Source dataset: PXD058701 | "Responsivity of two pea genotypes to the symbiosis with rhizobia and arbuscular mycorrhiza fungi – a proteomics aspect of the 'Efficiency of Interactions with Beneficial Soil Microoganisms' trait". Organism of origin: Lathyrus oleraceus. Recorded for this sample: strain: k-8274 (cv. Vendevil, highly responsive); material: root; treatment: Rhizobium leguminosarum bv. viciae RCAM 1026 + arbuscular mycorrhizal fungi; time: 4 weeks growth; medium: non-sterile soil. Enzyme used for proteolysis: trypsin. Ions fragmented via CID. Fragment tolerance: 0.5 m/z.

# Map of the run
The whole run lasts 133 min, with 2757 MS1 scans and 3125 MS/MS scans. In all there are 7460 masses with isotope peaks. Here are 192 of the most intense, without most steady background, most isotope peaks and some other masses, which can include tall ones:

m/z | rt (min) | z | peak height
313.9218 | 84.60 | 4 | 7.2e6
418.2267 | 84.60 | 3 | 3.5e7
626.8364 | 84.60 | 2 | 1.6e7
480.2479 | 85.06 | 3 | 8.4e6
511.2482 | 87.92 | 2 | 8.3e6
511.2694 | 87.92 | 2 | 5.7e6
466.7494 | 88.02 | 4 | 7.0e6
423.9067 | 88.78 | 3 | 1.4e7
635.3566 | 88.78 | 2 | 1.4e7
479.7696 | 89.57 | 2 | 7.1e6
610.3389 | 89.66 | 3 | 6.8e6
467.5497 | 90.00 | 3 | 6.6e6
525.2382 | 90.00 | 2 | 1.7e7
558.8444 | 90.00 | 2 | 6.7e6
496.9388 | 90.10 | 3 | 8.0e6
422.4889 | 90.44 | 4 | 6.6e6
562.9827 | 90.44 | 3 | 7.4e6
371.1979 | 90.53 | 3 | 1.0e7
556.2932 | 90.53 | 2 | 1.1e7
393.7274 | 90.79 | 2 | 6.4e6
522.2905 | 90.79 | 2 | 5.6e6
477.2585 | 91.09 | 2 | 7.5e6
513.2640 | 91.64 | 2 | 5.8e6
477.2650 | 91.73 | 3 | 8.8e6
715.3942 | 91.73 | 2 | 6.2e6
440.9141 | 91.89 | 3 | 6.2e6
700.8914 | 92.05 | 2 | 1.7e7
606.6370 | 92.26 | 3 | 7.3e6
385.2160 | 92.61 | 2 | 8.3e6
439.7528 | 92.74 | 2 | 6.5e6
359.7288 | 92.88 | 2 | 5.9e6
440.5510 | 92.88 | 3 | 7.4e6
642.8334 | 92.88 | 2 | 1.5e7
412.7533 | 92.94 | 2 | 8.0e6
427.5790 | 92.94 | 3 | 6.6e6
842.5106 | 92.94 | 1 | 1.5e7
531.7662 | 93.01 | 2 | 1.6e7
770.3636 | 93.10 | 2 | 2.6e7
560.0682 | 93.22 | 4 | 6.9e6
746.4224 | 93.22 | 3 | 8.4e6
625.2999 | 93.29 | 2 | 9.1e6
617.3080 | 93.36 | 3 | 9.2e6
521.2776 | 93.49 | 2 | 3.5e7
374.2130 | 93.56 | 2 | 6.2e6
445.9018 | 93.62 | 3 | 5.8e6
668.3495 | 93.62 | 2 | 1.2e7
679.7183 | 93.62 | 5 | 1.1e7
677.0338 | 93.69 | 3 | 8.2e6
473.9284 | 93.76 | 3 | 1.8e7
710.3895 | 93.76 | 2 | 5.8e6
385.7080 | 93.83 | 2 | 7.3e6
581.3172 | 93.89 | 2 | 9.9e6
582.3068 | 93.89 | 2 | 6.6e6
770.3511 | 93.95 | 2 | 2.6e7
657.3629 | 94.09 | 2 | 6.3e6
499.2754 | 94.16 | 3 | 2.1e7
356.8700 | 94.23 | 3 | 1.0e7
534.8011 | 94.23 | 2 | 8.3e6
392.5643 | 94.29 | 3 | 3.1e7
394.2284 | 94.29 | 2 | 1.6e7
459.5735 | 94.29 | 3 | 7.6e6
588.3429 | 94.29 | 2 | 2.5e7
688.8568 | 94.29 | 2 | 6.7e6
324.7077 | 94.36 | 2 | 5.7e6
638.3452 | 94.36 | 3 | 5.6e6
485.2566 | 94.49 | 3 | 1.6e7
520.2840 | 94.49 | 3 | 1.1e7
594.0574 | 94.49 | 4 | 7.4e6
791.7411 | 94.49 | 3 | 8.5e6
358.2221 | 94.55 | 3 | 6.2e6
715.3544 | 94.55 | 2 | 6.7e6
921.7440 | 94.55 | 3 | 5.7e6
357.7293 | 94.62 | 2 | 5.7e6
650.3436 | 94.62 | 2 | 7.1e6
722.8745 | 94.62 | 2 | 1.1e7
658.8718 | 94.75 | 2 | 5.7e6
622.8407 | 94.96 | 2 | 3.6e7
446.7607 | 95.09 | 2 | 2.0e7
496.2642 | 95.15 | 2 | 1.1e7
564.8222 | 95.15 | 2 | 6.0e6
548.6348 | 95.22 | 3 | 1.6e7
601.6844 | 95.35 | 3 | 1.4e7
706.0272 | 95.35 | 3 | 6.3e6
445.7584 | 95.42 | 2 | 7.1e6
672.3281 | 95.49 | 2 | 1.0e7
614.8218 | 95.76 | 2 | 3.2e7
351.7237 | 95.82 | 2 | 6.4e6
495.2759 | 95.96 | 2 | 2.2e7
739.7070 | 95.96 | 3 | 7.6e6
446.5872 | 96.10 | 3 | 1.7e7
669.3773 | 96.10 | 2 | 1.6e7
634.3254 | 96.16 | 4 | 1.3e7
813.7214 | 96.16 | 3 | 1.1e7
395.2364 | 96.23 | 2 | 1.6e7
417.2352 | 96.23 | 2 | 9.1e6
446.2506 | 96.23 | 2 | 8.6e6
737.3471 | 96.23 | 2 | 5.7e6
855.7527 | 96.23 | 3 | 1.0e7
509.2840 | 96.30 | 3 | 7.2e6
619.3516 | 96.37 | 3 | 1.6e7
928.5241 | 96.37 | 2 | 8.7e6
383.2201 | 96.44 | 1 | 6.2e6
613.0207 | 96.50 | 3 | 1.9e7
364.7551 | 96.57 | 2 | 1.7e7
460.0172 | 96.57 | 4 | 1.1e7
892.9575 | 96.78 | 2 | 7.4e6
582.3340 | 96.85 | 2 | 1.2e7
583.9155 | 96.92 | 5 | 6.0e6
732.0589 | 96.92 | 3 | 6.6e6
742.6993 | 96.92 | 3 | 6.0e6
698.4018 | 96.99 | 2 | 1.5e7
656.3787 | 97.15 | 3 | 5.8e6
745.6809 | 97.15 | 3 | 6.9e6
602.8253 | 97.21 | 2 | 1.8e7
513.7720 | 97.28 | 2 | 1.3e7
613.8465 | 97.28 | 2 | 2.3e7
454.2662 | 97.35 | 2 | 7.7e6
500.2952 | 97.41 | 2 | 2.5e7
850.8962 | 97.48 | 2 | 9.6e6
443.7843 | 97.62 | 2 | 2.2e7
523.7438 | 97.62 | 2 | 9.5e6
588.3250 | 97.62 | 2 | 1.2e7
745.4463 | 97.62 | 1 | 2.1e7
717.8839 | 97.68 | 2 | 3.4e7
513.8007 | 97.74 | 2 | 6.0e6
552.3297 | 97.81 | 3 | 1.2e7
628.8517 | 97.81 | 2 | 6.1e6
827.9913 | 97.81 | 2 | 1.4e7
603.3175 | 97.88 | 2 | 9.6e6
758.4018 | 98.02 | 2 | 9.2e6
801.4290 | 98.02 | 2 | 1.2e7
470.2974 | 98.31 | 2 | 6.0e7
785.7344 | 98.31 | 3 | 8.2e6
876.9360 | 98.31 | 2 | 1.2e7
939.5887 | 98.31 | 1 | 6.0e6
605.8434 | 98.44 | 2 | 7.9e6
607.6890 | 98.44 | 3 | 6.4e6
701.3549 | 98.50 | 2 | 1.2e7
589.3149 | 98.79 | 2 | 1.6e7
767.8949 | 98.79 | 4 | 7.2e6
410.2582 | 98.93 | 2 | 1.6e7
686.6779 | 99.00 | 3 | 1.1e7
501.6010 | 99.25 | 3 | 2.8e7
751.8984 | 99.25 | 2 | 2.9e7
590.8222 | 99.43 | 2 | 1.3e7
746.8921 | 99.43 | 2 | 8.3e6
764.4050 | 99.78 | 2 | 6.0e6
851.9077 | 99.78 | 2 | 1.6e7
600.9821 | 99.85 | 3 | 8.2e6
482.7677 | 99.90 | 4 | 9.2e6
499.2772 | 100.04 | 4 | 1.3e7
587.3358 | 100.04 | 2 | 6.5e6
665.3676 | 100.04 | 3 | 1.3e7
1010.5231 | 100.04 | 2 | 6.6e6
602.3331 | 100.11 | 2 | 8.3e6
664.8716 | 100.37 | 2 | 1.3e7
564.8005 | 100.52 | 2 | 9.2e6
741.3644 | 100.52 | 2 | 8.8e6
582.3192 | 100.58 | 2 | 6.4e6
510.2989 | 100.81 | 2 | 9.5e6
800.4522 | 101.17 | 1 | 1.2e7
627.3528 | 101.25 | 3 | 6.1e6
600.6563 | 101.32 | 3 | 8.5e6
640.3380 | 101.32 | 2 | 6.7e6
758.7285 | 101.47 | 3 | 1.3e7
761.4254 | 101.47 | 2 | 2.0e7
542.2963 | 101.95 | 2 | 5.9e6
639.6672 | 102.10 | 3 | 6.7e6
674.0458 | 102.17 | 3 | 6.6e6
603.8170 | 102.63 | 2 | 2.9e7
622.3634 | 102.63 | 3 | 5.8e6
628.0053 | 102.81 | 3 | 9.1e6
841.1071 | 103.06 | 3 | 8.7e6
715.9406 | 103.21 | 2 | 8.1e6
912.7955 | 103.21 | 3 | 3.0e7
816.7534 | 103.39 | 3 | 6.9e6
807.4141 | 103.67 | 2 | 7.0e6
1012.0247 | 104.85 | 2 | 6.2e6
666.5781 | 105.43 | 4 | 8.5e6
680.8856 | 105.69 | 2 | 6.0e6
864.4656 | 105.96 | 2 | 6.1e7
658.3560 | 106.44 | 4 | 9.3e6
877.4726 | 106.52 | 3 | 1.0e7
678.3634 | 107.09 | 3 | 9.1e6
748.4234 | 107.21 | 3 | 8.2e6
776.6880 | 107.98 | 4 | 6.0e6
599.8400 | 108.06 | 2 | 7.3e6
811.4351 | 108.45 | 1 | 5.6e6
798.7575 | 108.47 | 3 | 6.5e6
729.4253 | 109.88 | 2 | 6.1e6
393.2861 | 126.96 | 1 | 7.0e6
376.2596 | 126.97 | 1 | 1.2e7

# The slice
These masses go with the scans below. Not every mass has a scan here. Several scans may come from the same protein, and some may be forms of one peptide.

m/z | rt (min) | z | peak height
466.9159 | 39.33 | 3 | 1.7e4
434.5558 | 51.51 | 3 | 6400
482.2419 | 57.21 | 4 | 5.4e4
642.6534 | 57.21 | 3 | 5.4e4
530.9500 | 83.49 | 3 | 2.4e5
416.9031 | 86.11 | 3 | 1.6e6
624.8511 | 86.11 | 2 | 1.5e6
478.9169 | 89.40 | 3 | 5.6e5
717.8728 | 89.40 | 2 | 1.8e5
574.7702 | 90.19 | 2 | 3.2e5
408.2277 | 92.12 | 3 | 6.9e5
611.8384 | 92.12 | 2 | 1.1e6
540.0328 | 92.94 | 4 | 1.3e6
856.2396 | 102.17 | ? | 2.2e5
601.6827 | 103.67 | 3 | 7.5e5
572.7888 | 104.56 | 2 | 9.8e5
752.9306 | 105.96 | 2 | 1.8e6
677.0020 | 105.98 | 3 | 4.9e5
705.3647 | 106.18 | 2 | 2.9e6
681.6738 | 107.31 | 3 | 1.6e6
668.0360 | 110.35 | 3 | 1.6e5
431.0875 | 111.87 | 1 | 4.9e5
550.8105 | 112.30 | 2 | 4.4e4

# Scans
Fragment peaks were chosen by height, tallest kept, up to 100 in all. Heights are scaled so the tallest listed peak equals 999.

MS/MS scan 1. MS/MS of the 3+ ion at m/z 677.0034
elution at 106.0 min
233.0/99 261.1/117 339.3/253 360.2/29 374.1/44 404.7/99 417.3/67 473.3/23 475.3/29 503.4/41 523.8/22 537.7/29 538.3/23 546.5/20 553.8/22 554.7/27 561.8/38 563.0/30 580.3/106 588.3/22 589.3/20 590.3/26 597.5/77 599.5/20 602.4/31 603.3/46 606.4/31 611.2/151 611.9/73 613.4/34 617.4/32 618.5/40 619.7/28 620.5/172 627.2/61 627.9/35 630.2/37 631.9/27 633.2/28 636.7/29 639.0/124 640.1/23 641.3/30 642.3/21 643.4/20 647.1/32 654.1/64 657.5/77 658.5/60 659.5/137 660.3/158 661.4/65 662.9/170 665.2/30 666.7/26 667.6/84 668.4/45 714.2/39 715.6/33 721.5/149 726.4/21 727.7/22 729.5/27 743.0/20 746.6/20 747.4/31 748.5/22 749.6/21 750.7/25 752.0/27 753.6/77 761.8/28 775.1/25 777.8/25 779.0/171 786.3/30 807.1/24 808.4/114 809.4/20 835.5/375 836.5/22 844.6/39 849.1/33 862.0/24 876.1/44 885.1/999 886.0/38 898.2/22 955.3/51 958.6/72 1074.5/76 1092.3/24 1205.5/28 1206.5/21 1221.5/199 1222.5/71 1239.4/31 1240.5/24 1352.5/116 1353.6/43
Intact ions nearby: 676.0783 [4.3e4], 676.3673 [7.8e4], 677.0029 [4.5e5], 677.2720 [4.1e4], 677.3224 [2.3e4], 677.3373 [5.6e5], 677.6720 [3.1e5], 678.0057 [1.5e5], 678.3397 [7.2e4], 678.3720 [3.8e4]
Fragment matches: 417.3 is y3 +LER, 580.3 is y4 +Y, 339.3 is y5^2 +P, 808.4 is y6 +M, 404.7 is y6^2, 955.3 is y7 +F, 721.5 is y11^2, 779.0 is y12^2 +D, 835.5 is y13^2 +L, 885.1 is y14^2 +V, 261.1 is b2 +LF, 360.2 is b3 +V, 473.3 is b4 +L, 588.3 is b5 +D, 1074.5 is b9, 1221.5 is b10 +F, 611.2 is b10^2, 1352.5 is b11 +M, 660.3 is y5-NH3, 667.6 is b11-H2O^2, 233.0 is a2, 661.4 is y5-NH3+i, 809.4 is y6+i, 1222.5 is b10+i, 1353.6 is b11+i
Proposed peptides:
1. LFVLDYHDAFMPYLER	99%

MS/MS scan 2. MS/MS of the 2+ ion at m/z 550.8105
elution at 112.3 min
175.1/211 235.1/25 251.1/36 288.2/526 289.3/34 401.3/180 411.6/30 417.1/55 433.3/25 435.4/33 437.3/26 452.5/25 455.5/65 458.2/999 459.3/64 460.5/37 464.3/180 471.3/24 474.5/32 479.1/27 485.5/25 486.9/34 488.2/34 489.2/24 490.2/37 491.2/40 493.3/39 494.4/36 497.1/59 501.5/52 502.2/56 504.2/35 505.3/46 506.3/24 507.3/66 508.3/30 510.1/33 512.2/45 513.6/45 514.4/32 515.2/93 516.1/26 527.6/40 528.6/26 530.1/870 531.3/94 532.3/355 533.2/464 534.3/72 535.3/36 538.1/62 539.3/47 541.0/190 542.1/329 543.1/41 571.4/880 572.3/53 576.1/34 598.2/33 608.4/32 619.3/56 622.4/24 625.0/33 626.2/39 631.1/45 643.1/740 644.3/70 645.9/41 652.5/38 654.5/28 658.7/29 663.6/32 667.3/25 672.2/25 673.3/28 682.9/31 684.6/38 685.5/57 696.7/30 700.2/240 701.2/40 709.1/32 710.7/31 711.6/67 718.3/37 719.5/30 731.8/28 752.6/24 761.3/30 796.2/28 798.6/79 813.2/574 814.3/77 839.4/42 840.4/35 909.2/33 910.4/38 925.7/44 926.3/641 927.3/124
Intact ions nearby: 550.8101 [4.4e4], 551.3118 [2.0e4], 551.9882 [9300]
Fragment matches: 175.1 is y1 +R, 288.2 is y2 +I, 401.3 is y3 +L, 458.2 is y4 +G, 571.4 is y5 +L, 464.3 is y8^2 +ENI, 417.1 is b3 +[Acetyl]-MEN, 530.1 is b4 +I, 643.1 is b5 +L, 700.2 is b6 +G, 813.2 is b7 +L, 926.3 is b8 +I, 512.2 is b4-H2O, 626.2 is b5-NH3, 542.1 is p-H2O^2, 459.3 is y4+i, 531.3 is b4+i, 572.3 is y5+i, 644.3 is b5+i, 701.2 is b6+i, 814.3 is b7+i
Proposed peptides:
1. [Acetyl]-MENILGLIR	50%
2. [Acetyl]-MENLLGLLR	50%
These differ only by I and L, which have the same mass.

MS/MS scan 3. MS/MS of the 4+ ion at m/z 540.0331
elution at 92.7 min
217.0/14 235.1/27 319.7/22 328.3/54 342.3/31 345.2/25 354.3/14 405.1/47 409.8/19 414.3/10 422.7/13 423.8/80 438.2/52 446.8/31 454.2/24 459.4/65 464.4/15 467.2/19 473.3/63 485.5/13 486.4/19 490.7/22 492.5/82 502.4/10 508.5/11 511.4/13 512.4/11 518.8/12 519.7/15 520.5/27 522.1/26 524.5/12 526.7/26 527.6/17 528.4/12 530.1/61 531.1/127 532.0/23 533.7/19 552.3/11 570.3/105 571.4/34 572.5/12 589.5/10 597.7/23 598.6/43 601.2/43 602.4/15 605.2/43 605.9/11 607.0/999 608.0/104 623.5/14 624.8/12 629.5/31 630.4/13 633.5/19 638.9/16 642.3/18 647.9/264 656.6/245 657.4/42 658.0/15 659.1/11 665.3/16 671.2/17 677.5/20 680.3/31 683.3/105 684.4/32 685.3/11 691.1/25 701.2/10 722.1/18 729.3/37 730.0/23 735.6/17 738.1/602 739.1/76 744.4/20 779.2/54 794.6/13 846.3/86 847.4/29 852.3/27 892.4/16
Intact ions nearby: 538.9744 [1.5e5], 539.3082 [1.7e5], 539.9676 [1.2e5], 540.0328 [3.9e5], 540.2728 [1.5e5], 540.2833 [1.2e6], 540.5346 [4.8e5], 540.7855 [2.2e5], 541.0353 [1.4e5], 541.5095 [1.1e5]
Fragment matches: 454.2 is y4, 601.2 is y5 +F, 607.0 is y10^2, 656.6 is y11^2 +V, 738.1 is y12^2 +Y, 492.5 is y12^3, 345.2 is b3 +SEK, 570.3 is b6 +PGA, 683.3 is b7 +I, 846.3 is b8 +Y, 423.8 is b8^2, 473.3 is b9^2 +V, 571.4 is b6+i, 602.4 is y5+i, 684.4 is b7+i, 847.4 is b8+i
Proposed peptides:
1. SEKPGAIYVPRDENFGHLK	50%
2. SEKPGALYVPRDENFGHLK	50%
These differ only by I and L, which have the same mass.

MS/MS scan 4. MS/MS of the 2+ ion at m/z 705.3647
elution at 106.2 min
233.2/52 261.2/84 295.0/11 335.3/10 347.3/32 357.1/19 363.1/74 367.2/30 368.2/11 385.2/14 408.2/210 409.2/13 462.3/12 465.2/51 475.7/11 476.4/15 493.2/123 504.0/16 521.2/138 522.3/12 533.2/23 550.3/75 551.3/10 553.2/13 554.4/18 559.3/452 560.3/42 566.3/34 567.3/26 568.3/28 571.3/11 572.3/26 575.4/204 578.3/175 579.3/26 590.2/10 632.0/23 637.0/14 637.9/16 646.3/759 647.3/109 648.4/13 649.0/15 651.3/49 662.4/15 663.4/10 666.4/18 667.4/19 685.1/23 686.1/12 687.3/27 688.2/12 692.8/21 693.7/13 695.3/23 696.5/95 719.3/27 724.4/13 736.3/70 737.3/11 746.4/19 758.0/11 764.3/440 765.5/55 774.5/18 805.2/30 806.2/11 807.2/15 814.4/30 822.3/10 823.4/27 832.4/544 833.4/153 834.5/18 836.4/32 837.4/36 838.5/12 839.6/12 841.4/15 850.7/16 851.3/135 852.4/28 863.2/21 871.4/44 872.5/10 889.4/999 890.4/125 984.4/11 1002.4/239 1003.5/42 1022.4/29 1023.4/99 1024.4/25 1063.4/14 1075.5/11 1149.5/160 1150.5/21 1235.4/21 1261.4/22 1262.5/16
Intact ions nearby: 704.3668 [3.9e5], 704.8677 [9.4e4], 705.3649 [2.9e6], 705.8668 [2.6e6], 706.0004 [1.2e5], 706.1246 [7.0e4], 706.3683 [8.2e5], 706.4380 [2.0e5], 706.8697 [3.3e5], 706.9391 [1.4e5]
Fragment matches: 347.3 is y3 +TAR, 559.3 is y5 +PD, 646.3 is y6 +S, 832.4 is y7 +W, 889.4 is y8 +G, 1002.4 is y9 +I, 1149.5 is y10 +F, 575.4 is y10^2, 261.2 is b2 +IF, 408.2 is b3 +F, 521.2 is b4 +I, 578.3 is b5 +G, 764.3 is b6 +W, 851.3 is b7 +S, 814.4 is y7-H2O, 871.4 is y8-H2O, 233.2 is a2, 493.2 is a4, 550.3 is a5, 823.4 is a7, 696.5 is p-H2O^2, 409.2 is b3+i, 522.3 is b4+i, 579.3 is b5+i, 647.3 is y6+i, 765.5 is b6+i, 852.4 is b7+i, 872.5 is y8-H2O+i, 890.4 is y8+i, 1003.5 is y9+i, 1150.5 is y10+i
Proposed peptides:
1. IFFIGWSPDTAR	99%

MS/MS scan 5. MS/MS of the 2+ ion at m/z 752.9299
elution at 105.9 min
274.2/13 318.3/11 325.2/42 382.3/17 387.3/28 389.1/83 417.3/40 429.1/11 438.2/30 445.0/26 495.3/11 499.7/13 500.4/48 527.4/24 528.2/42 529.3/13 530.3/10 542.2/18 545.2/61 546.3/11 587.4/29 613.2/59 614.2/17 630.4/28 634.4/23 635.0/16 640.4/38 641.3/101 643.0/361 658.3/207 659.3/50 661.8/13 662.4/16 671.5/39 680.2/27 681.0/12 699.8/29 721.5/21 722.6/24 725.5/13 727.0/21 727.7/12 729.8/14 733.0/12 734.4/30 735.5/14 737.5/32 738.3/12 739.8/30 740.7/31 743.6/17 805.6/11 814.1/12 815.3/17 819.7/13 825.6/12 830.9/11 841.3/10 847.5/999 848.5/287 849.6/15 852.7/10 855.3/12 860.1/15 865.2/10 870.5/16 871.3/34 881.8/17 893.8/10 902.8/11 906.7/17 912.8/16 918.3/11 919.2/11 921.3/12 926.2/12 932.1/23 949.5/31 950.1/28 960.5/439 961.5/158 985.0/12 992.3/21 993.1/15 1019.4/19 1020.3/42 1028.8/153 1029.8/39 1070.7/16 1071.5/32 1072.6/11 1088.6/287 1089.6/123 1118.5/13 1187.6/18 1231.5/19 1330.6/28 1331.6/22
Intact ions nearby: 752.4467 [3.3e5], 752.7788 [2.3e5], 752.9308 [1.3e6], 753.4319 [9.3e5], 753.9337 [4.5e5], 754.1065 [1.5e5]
Fragment matches: 387.3 is y3 +LVR, 500.4 is y4 +L, 587.4 is y5 +S, 847.5 is y7 +PY, 960.5 is y8 +L, 1088.6 is y9 +Q, 643.0 is y11^2 +PV, 671.5 is y12^2 +G, 417.3 is b4, 545.2 is b5 +Q, 658.3 is b6 +L, 1330.6 is b12, 1071.5 is y9-NH3, 527.4 is b5-H2O, 528.2 is b5-NH3, 640.4 is b6-H2O, 641.3 is b6-NH3, 389.1 is a4, 630.4 is a6, 529.3 is b5-NH3+i, 546.3 is b5+i, 659.3 is b6+i, 848.5 is y7+i, 961.5 is y8+i, 1072.6 is y9-NH3+i, 1089.6 is y9+i, 1331.6 is b12+i
Proposed peptides:
1. YGPVQLPYSLLVR	99%

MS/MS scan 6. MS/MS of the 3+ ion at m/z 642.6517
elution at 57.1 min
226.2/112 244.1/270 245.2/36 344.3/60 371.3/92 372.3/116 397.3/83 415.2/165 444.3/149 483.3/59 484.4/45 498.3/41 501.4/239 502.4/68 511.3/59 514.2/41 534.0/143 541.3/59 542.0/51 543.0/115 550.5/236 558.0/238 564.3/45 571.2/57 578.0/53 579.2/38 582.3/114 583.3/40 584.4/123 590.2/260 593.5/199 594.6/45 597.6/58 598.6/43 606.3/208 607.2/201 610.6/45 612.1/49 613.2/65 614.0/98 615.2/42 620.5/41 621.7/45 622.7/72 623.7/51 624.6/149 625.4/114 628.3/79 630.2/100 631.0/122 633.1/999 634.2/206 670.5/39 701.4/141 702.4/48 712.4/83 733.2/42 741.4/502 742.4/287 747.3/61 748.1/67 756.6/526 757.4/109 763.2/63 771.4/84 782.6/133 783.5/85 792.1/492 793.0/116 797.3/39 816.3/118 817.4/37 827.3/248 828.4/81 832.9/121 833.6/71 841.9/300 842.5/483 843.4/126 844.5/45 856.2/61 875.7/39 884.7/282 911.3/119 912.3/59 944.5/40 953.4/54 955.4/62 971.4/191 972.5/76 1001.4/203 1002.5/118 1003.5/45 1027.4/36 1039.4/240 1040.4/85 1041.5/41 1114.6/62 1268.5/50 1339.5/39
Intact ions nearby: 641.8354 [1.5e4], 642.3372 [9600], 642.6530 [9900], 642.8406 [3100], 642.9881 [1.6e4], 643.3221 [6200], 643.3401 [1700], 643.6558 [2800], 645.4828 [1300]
Fragment matches: 244.1 is y2 +PK, 444.3 is y4 +AE, 741.4 is y7 +PAE, 371.3 is y7^2, 842.5 is y8 +T, 971.4 is y9 +E, 550.5 is y10^2 +K, 756.6 is y14^2, 792.1 is y15^2 +A, 884.7 is y17^2 +GK, 590.2 is y17^3, 344.3 is b4, 415.2 is b5 +A, 712.4 is b8 +PEA, 827.3 is b9 +D, 955.4 is b10 +K, 543.0 is b11^2 +E, 593.5 is b12^2 +T, 841.9 is b17^2, 226.2 is y2-H2O, 397.3 is b5-H2O, 534.0 is b11-H2O^2, 633.1 is b13-H2O^2, 832.9 is b17-H2O^2, 742.4 is y7+i, 828.4 is b9+i, 843.4 is y8+i, 972.5 is y9+i
Proposed peptides:
1. SAGKAPEADKETPAEAEPK	99%

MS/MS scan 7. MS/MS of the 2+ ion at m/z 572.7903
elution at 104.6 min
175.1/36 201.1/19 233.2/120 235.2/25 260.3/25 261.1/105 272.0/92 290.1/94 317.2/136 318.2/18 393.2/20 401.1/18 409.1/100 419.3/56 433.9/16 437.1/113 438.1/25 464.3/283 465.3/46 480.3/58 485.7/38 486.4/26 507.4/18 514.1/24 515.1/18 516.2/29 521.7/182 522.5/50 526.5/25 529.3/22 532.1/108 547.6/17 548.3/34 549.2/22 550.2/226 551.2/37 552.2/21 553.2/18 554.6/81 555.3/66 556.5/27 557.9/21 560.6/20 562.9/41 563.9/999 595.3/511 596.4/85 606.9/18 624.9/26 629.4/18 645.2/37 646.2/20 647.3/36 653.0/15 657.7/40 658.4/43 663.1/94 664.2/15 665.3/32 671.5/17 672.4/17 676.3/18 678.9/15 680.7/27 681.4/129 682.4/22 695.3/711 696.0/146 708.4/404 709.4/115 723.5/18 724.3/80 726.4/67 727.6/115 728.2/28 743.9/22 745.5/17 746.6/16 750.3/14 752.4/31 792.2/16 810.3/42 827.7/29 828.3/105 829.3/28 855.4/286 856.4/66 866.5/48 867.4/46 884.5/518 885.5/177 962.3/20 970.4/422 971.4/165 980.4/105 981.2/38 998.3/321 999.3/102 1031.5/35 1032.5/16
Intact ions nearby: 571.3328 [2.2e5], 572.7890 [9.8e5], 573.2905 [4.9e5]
Fragment matches: 260.3 is y2 +IK, 317.2 is y3 +G, 464.3 is y4 +F, 595.3 is y5 +M, 708.4 is y6 +L, 855.4 is y7 +F, 970.4 is y8 +D, 485.7 is y8^2, 529.3 is y9^2 +S, 175.1 is b2 +SS, 290.1 is b3 +D, 437.1 is b4 +F, 550.2 is b5 +L, 681.4 is b6 +M, 828.3 is b7 +F, 998.3 is b9 +GI, 272.0 is b3-H2O, 532.1 is b5-H2O, 810.3 is b7-H2O, 980.4 is b9-H2O, 409.1 is a4, 563.9 is p-H2O^2, 438.1 is b4+i, 465.3 is y4+i, 551.2 is b5+i, 596.4 is y5+i, 682.4 is b6+i, 709.4 is y6+i, 829.3 is b7+i, 856.4 is y7+i, 971.4 is y8+i, 981.2 is b9-H2O+i, 999.3 is b9+i
Proposed peptides:
1. SSDFLMFGIK	99%

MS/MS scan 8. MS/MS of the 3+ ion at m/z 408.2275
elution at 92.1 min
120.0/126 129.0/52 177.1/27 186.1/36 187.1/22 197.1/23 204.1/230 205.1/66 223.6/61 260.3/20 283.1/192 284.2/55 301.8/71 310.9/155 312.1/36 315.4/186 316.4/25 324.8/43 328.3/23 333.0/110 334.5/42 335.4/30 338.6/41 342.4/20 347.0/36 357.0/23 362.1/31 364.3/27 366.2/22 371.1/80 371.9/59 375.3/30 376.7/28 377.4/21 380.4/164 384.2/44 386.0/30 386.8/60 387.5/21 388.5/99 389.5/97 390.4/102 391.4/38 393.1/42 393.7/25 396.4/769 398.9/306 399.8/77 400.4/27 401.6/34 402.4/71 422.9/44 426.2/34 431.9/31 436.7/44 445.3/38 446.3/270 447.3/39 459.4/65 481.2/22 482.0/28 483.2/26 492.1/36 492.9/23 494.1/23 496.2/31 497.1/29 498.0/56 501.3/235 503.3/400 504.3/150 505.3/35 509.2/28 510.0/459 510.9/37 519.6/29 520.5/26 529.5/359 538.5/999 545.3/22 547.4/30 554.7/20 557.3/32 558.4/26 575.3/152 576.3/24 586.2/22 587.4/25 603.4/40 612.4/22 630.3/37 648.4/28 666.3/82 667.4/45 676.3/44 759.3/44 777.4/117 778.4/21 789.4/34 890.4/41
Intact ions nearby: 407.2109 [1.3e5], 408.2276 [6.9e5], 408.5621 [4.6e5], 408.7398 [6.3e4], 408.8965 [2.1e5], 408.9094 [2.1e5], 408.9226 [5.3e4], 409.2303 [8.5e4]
Fragment matches: 204.1 is y2 +GK, 333.0 is y3 +E, 446.3 is y4 +I, 575.3 is y5 +E, 676.3 is y6 +T, 789.4 is y7 +L, 510.0 is y9^2 +TK, 538.5 is y10^2 +G, 648.4 is b6, 777.4 is b7 +E, 890.4 is b8 +I, 380.4 is b7-H2O^2, 177.1 is a2, 120.0 is Imm-F, 447.3 is y4+i, 576.3 is y5+i, 778.4 is b7+i
Proposed peptides:
1. FGTKLTEIEGK	99%

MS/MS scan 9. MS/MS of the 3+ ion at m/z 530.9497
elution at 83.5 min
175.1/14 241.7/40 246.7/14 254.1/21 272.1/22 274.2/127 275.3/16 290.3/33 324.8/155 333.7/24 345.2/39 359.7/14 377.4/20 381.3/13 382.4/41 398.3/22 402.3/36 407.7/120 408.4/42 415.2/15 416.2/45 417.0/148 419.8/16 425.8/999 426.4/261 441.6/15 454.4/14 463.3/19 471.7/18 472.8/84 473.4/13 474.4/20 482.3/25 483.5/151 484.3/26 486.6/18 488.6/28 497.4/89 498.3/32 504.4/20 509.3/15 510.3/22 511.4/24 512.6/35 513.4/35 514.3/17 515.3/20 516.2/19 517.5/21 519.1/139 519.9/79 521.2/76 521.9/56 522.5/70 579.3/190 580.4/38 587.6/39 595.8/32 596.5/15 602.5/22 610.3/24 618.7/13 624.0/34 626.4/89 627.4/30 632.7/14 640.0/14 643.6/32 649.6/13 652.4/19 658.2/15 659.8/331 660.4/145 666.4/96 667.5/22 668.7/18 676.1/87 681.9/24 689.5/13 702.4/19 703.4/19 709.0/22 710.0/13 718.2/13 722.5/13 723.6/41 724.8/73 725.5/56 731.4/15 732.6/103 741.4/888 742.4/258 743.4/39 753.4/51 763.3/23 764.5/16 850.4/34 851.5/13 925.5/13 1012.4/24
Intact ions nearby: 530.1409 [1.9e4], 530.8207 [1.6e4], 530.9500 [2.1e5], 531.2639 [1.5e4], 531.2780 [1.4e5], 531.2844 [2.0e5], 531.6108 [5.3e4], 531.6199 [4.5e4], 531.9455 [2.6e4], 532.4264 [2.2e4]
Fragment matches: 345.2 is y3 +GLR, 482.3 is y4 +H, 579.3 is y5 +P, 666.4 is y6 +S, 753.4 is y7 +S, 850.4 is y8 +P, 425.8 is y8^2, 483.5 is y9^2 +D, 398.3 is b4, 497.4 is b5 +V, 626.4 is b6 +E, 741.4 is b7 +D, 1012.4 is b10 +PSS, 498.3 is b5+i, 580.4 is y5+i, 627.4 is b6+i, 667.5 is y6+i, 742.4 is b7+i, 851.5 is y8+i
Proposed peptides:
1. RGLAVEDPSSPHGLR	99%

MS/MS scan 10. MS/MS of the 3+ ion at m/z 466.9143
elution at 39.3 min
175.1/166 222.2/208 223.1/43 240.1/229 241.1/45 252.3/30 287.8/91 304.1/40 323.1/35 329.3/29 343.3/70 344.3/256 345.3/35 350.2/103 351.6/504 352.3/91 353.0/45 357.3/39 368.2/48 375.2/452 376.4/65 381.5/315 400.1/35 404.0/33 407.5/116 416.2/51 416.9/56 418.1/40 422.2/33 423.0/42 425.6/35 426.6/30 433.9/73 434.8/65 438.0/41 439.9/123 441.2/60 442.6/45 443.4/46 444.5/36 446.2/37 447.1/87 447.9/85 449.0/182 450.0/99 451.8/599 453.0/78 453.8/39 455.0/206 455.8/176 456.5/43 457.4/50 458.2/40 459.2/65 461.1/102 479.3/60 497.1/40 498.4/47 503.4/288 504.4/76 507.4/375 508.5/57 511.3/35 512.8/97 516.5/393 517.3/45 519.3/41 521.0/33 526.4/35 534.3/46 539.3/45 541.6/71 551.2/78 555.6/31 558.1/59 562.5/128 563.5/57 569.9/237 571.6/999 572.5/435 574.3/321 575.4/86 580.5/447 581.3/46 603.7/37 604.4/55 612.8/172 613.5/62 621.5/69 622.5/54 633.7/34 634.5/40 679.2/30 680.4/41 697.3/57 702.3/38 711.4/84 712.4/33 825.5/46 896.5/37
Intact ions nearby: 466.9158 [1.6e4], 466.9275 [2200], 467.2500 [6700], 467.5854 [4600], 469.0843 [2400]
Fragment matches: no ion series assigned
Proposed peptides: no peptide assigned

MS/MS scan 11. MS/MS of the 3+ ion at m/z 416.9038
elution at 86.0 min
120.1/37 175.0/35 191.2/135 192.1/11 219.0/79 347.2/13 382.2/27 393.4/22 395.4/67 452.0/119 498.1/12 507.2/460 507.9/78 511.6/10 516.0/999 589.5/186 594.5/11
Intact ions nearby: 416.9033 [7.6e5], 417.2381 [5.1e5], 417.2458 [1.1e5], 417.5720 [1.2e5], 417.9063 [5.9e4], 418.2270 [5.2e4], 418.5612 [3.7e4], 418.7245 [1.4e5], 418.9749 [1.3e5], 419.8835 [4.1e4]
Fragment matches: 395.4 is y7^2, 452.0 is y8^2 +I, 516.0 is y9^2 +Q, 589.5 is y10^2 +F, 393.4 is y10^3, 219.0 is b2 +AF, 347.2 is b3 +Q, 191.2 is a2, 507.2 is y9-H2O^2 or y9-NH3^2, 120.1 is Imm-F
Proposed peptides:
1. AFQIGTKEVQK	90%

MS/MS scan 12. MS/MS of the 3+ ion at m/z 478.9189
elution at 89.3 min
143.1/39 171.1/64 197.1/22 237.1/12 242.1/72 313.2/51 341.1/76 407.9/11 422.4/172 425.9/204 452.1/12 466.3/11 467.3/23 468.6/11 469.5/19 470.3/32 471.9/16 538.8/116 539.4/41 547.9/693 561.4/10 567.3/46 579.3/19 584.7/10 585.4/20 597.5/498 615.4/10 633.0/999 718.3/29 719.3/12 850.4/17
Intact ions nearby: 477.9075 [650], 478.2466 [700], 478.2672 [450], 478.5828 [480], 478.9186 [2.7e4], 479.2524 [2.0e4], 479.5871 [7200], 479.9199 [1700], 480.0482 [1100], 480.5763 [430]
Relative to scan 9, the neutral mass is about 156.09 Da lighter. The peaks in common include that scan's y5, y8 and y8^2. Shifted by that mass: scan 9's b4 to 242.1 (b3 here), b5 to 341.1 (b4 here), b6 to 470.3 (b5 here).
Fragment matches: 579.3 is y5, 850.4 is y8 +PSS, 425.9 is y8^2, 547.9 is y10^2 +ED, 597.5 is y11^2 +V, 633.0 is y12^2 +A, 422.4 is y12^3, 171.1 is b2 +GL, 242.1 is b3 +A, 341.1 is b4 +V, 470.3 is b5 +E, 538.8 is y10-H2O^2, 567.3 is b6-H2O, 143.1 is a2, 313.2 is a4
Proposed peptides:
1. GLAVEDPSSPHGLR	90%

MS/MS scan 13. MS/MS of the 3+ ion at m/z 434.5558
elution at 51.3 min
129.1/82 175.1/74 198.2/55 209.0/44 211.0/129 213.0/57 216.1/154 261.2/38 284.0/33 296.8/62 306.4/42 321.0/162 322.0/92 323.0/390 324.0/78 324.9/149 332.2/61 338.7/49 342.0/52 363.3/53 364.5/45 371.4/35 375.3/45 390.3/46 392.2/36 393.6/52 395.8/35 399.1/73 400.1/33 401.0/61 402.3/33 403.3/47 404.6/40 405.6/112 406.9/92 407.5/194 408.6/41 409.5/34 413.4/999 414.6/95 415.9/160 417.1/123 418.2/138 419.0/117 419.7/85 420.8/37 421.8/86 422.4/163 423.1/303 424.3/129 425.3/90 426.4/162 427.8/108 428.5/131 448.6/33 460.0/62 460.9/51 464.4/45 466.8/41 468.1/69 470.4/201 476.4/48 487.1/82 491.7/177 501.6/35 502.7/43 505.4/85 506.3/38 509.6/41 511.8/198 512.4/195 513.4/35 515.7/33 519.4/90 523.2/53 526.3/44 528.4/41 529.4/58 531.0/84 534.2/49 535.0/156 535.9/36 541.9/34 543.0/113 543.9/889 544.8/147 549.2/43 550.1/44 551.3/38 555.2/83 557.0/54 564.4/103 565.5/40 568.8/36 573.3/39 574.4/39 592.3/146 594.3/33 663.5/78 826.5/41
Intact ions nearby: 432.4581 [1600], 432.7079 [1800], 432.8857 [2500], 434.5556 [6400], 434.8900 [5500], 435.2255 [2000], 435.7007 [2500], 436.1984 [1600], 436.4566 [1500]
Fragment matches: 175.1 is y1 +R, 418.2 is y3 +KD, 505.4 is y4 +S, 592.3 is y5 +S, 826.5 is y7 +YA, 413.4 is y7^2, 470.4 is y8^2 +I, 543.9 is y9^2 +M[Oxidation], 216.1 is b2 +SK, 476.4 is b4 +M[Oxidation]I, 564.4 is b10^2, 506.3 is y4+i
Proposed peptides:
1. SKM[Oxidation]IYASSKDR	98%

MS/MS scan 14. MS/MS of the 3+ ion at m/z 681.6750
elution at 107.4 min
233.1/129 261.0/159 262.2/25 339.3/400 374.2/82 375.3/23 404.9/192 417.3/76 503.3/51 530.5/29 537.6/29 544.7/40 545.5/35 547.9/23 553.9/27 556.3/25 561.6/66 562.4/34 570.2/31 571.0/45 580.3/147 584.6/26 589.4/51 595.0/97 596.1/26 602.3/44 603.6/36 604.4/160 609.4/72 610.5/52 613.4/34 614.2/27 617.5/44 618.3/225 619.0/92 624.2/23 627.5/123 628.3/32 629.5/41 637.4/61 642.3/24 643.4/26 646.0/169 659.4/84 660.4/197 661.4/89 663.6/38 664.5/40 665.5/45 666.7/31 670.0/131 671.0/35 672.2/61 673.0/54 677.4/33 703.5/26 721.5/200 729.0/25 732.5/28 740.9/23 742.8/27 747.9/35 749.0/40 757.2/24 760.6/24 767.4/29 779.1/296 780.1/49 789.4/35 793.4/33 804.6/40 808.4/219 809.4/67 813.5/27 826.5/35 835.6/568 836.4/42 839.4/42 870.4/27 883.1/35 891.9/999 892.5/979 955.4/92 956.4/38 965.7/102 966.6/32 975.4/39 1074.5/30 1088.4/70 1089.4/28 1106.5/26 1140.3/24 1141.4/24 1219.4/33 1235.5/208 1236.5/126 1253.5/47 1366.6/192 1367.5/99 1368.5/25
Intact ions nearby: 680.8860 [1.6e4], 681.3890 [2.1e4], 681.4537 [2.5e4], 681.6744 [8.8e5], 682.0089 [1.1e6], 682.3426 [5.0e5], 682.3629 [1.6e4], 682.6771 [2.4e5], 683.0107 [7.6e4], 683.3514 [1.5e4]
Fragment matches: 417.3 is y3 +LER, 580.3 is y4 +Y, 677.4 is y5 +P, 339.3 is y5^2, 808.4 is y6 +M, 404.9 is y6^2, 955.4 is y7 +F, 721.5 is y11^2, 779.1 is y12^2 +D, 835.6 is y13^2 +L, 891.9 is y14^2 +L, 595.0 is y14^3, 965.7 is y15^2 +F, 261.0 is b2 +LF, 374.2 is b3 +L, 602.3 is b5 +LD, 1088.4 is b9, 544.7 is b9^2, 1235.5 is b10 +F, 618.3 is b10^2, 1366.6 is b11 +M, 870.4 is b14^2 +PYL, 233.1 is a2, 375.3 is b3+i, 809.4 is y6+i, 956.4 is y7+i, 1089.4 is b9+i, 1236.5 is b10+i, 1367.5 is b11+i
Proposed peptides:
1. LFLLDYHDAFMPYLER	99%

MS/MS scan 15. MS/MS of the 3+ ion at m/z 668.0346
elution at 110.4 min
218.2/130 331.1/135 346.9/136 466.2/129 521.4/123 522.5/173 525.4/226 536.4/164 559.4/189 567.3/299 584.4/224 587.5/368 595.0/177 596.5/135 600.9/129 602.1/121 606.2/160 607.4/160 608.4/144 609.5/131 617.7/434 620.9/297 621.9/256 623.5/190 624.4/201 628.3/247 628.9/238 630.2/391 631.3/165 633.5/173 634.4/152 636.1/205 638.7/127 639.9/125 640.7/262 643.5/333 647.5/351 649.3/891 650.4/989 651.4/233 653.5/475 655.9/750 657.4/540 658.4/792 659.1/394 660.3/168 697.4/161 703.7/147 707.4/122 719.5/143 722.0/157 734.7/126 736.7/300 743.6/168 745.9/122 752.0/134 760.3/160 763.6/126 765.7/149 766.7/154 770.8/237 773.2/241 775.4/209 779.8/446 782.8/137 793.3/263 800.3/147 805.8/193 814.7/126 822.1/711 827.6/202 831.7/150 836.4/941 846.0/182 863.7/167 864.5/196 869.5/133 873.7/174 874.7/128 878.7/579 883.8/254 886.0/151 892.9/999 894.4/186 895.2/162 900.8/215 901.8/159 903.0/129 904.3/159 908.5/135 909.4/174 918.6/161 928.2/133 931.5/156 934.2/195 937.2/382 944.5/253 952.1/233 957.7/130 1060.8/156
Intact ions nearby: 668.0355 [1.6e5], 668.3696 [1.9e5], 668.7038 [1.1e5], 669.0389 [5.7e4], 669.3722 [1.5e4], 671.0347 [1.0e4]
Fragment matches: 218.2 is y2 +AK, 331.1 is y3 +L, 743.6 is y6 +IWL, 931.5 is y8 +ST, 822.1 is y15^2, 878.7 is y16^2 +L, 952.1 is y17^2 +F, 657.4 is b6, 536.4 is b10^2, 779.8 is b14^2, 836.4 is b15^2 +L, 892.9 is b16^2 +L, 630.2 is y5 or b12^2
Proposed peptides:
1. VFLPAEEGVESTIWLLAK	90%

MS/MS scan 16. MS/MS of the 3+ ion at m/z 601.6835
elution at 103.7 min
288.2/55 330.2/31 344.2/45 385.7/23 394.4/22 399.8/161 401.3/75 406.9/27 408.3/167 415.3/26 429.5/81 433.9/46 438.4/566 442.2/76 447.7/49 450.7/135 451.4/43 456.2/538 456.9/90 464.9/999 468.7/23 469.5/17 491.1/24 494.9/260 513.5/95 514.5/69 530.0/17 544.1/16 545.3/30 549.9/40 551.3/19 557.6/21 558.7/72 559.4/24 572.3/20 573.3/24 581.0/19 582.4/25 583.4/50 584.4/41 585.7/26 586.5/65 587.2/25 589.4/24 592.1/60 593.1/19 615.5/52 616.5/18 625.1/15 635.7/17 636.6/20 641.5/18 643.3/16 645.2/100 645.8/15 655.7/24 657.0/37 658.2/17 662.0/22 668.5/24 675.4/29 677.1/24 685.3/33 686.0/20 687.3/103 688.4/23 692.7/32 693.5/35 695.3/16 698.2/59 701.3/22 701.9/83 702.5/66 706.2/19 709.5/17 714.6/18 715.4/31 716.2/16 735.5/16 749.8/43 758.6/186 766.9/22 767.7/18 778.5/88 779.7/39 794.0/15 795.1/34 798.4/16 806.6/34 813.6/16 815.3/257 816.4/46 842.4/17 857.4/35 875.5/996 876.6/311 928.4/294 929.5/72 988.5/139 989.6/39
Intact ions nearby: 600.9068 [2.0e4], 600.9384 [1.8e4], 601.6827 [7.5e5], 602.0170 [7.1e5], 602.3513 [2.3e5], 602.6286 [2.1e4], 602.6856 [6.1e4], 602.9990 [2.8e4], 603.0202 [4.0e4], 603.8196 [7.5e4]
Fragment matches: 288.2 is y2 +LR, 401.3 is y3 +L, 615.5 is y5 +TL, 778.5 is y6 +Y, 875.5 is y7 +P, 438.4 is y7^2, 988.5 is y8 +L, 494.9 is y8^2, 491.1 is b4, 687.3 is b6 +PV, 408.3 is b7^2 +Q, 928.4 is b8 +L, 464.9 is b8^2, 513.5 is b9^2 +P, 645.2 is b11^2 +YT, 701.9 is b12^2 +L, 758.6 is b13^2 +L, 429.5 is y7-H2O^2, 456.2 is b8-H2O^2 or b8-NH3^2, 815.3 is b7 or b14^2, 616.5 is y5+i, 688.4 is b6+i, 779.7 is y6+i, 876.6 is y7+i, 929.5 is b8+i, 989.6 is y8+i
Proposed peptides:
1. NRYGPVQLPYTLLLR	99%

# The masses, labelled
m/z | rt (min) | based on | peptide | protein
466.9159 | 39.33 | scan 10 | unknown | -
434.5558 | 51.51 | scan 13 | SKM[Oxidation]IYASSKDR | Actin-depolymerizing factor 2 (A0A9D5BNR1)
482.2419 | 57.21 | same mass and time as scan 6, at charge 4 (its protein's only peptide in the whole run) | SAGKAPEADKETPAEAEPK | Uncharacterized protein (A0A9D4VH50) (rests on one peptide)
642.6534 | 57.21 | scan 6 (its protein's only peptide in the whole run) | SAGKAPEADKETPAEAEPK | Uncharacterized protein (A0A9D4VH50) (rests on one peptide)
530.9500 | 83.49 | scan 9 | RGLAVEDPSSPHGLR | Lipoxygenase (A0A9D5ASA5)
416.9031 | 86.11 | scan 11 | AFQIGTKEVQK | GER1
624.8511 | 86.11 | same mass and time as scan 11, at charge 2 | AFQIGTKEVQK | GER1
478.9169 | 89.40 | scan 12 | GLAVEDPSSPHGLR | Lipoxygenase (A0A9D5ASA5)
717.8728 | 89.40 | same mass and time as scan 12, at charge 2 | GLAVEDPSSPHGLR | Lipoxygenase (A0A9D5ASA5)
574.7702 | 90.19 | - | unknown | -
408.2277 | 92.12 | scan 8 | FGTKLTEIEGK | Lipoxygenase (A0A9D5ASA5)
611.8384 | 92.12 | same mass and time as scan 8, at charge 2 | FGTKLTEIEGK | Lipoxygenase (A0A9D5ASA5)
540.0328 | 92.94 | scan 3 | SEKPGAIYVPRDENFGHLK (I or L uncertain) | Lipoxygenase (A0A9D5ASA5)
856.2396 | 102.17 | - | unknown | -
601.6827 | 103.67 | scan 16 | NRYGPVQLPYTLLLR | Lipoxygenase (A0A9D5ASA5)
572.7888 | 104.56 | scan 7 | SSDFLMFGIK | Lipoxygenase (A0A9D5ASA5)
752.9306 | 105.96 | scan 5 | YGPVQLPYSLLVR | a variant or close relative of Lipoxygenase (A0A9D5ASA5)
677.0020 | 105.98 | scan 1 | LFVLDYHDAFMPYLER | a variant or close relative of Lipoxygenase (A0A9D5ASA5)
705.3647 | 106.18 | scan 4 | IFFIGWSPDTAR | Actin-depolymerizing factor 2 (A0A9D5BNR1)
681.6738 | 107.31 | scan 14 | LFLLDYHDAFMPYLER | Lipoxygenase (A0A9D5ASA5)
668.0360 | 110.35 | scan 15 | VFLPAEEGVESTIWLLAK | Lipoxygenase (A0A9D5ASA5)
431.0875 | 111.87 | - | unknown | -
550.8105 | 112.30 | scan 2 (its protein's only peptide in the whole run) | [Acetyl]-MENILGLIR (I or L uncertain) | Protein C2-DOMAIN ABA-RELATED 4 (A0A9D4YM72) (rests on one peptide)

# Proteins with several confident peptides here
- Scans 1, 3, 5, 7, 8, 9, 12, 14, 15 and 16: 10 peptides of Lipoxygenase (KIW84_045813, A0A9D5ASA5) or of its close relatives.
- Scans 4 and 13: 2 peptides of Actin-depolymerizing factor 2 (KIW84_014675, A0A9D5BNR1). These scans cover residues 92-103 and 106-116 of its 146 residues.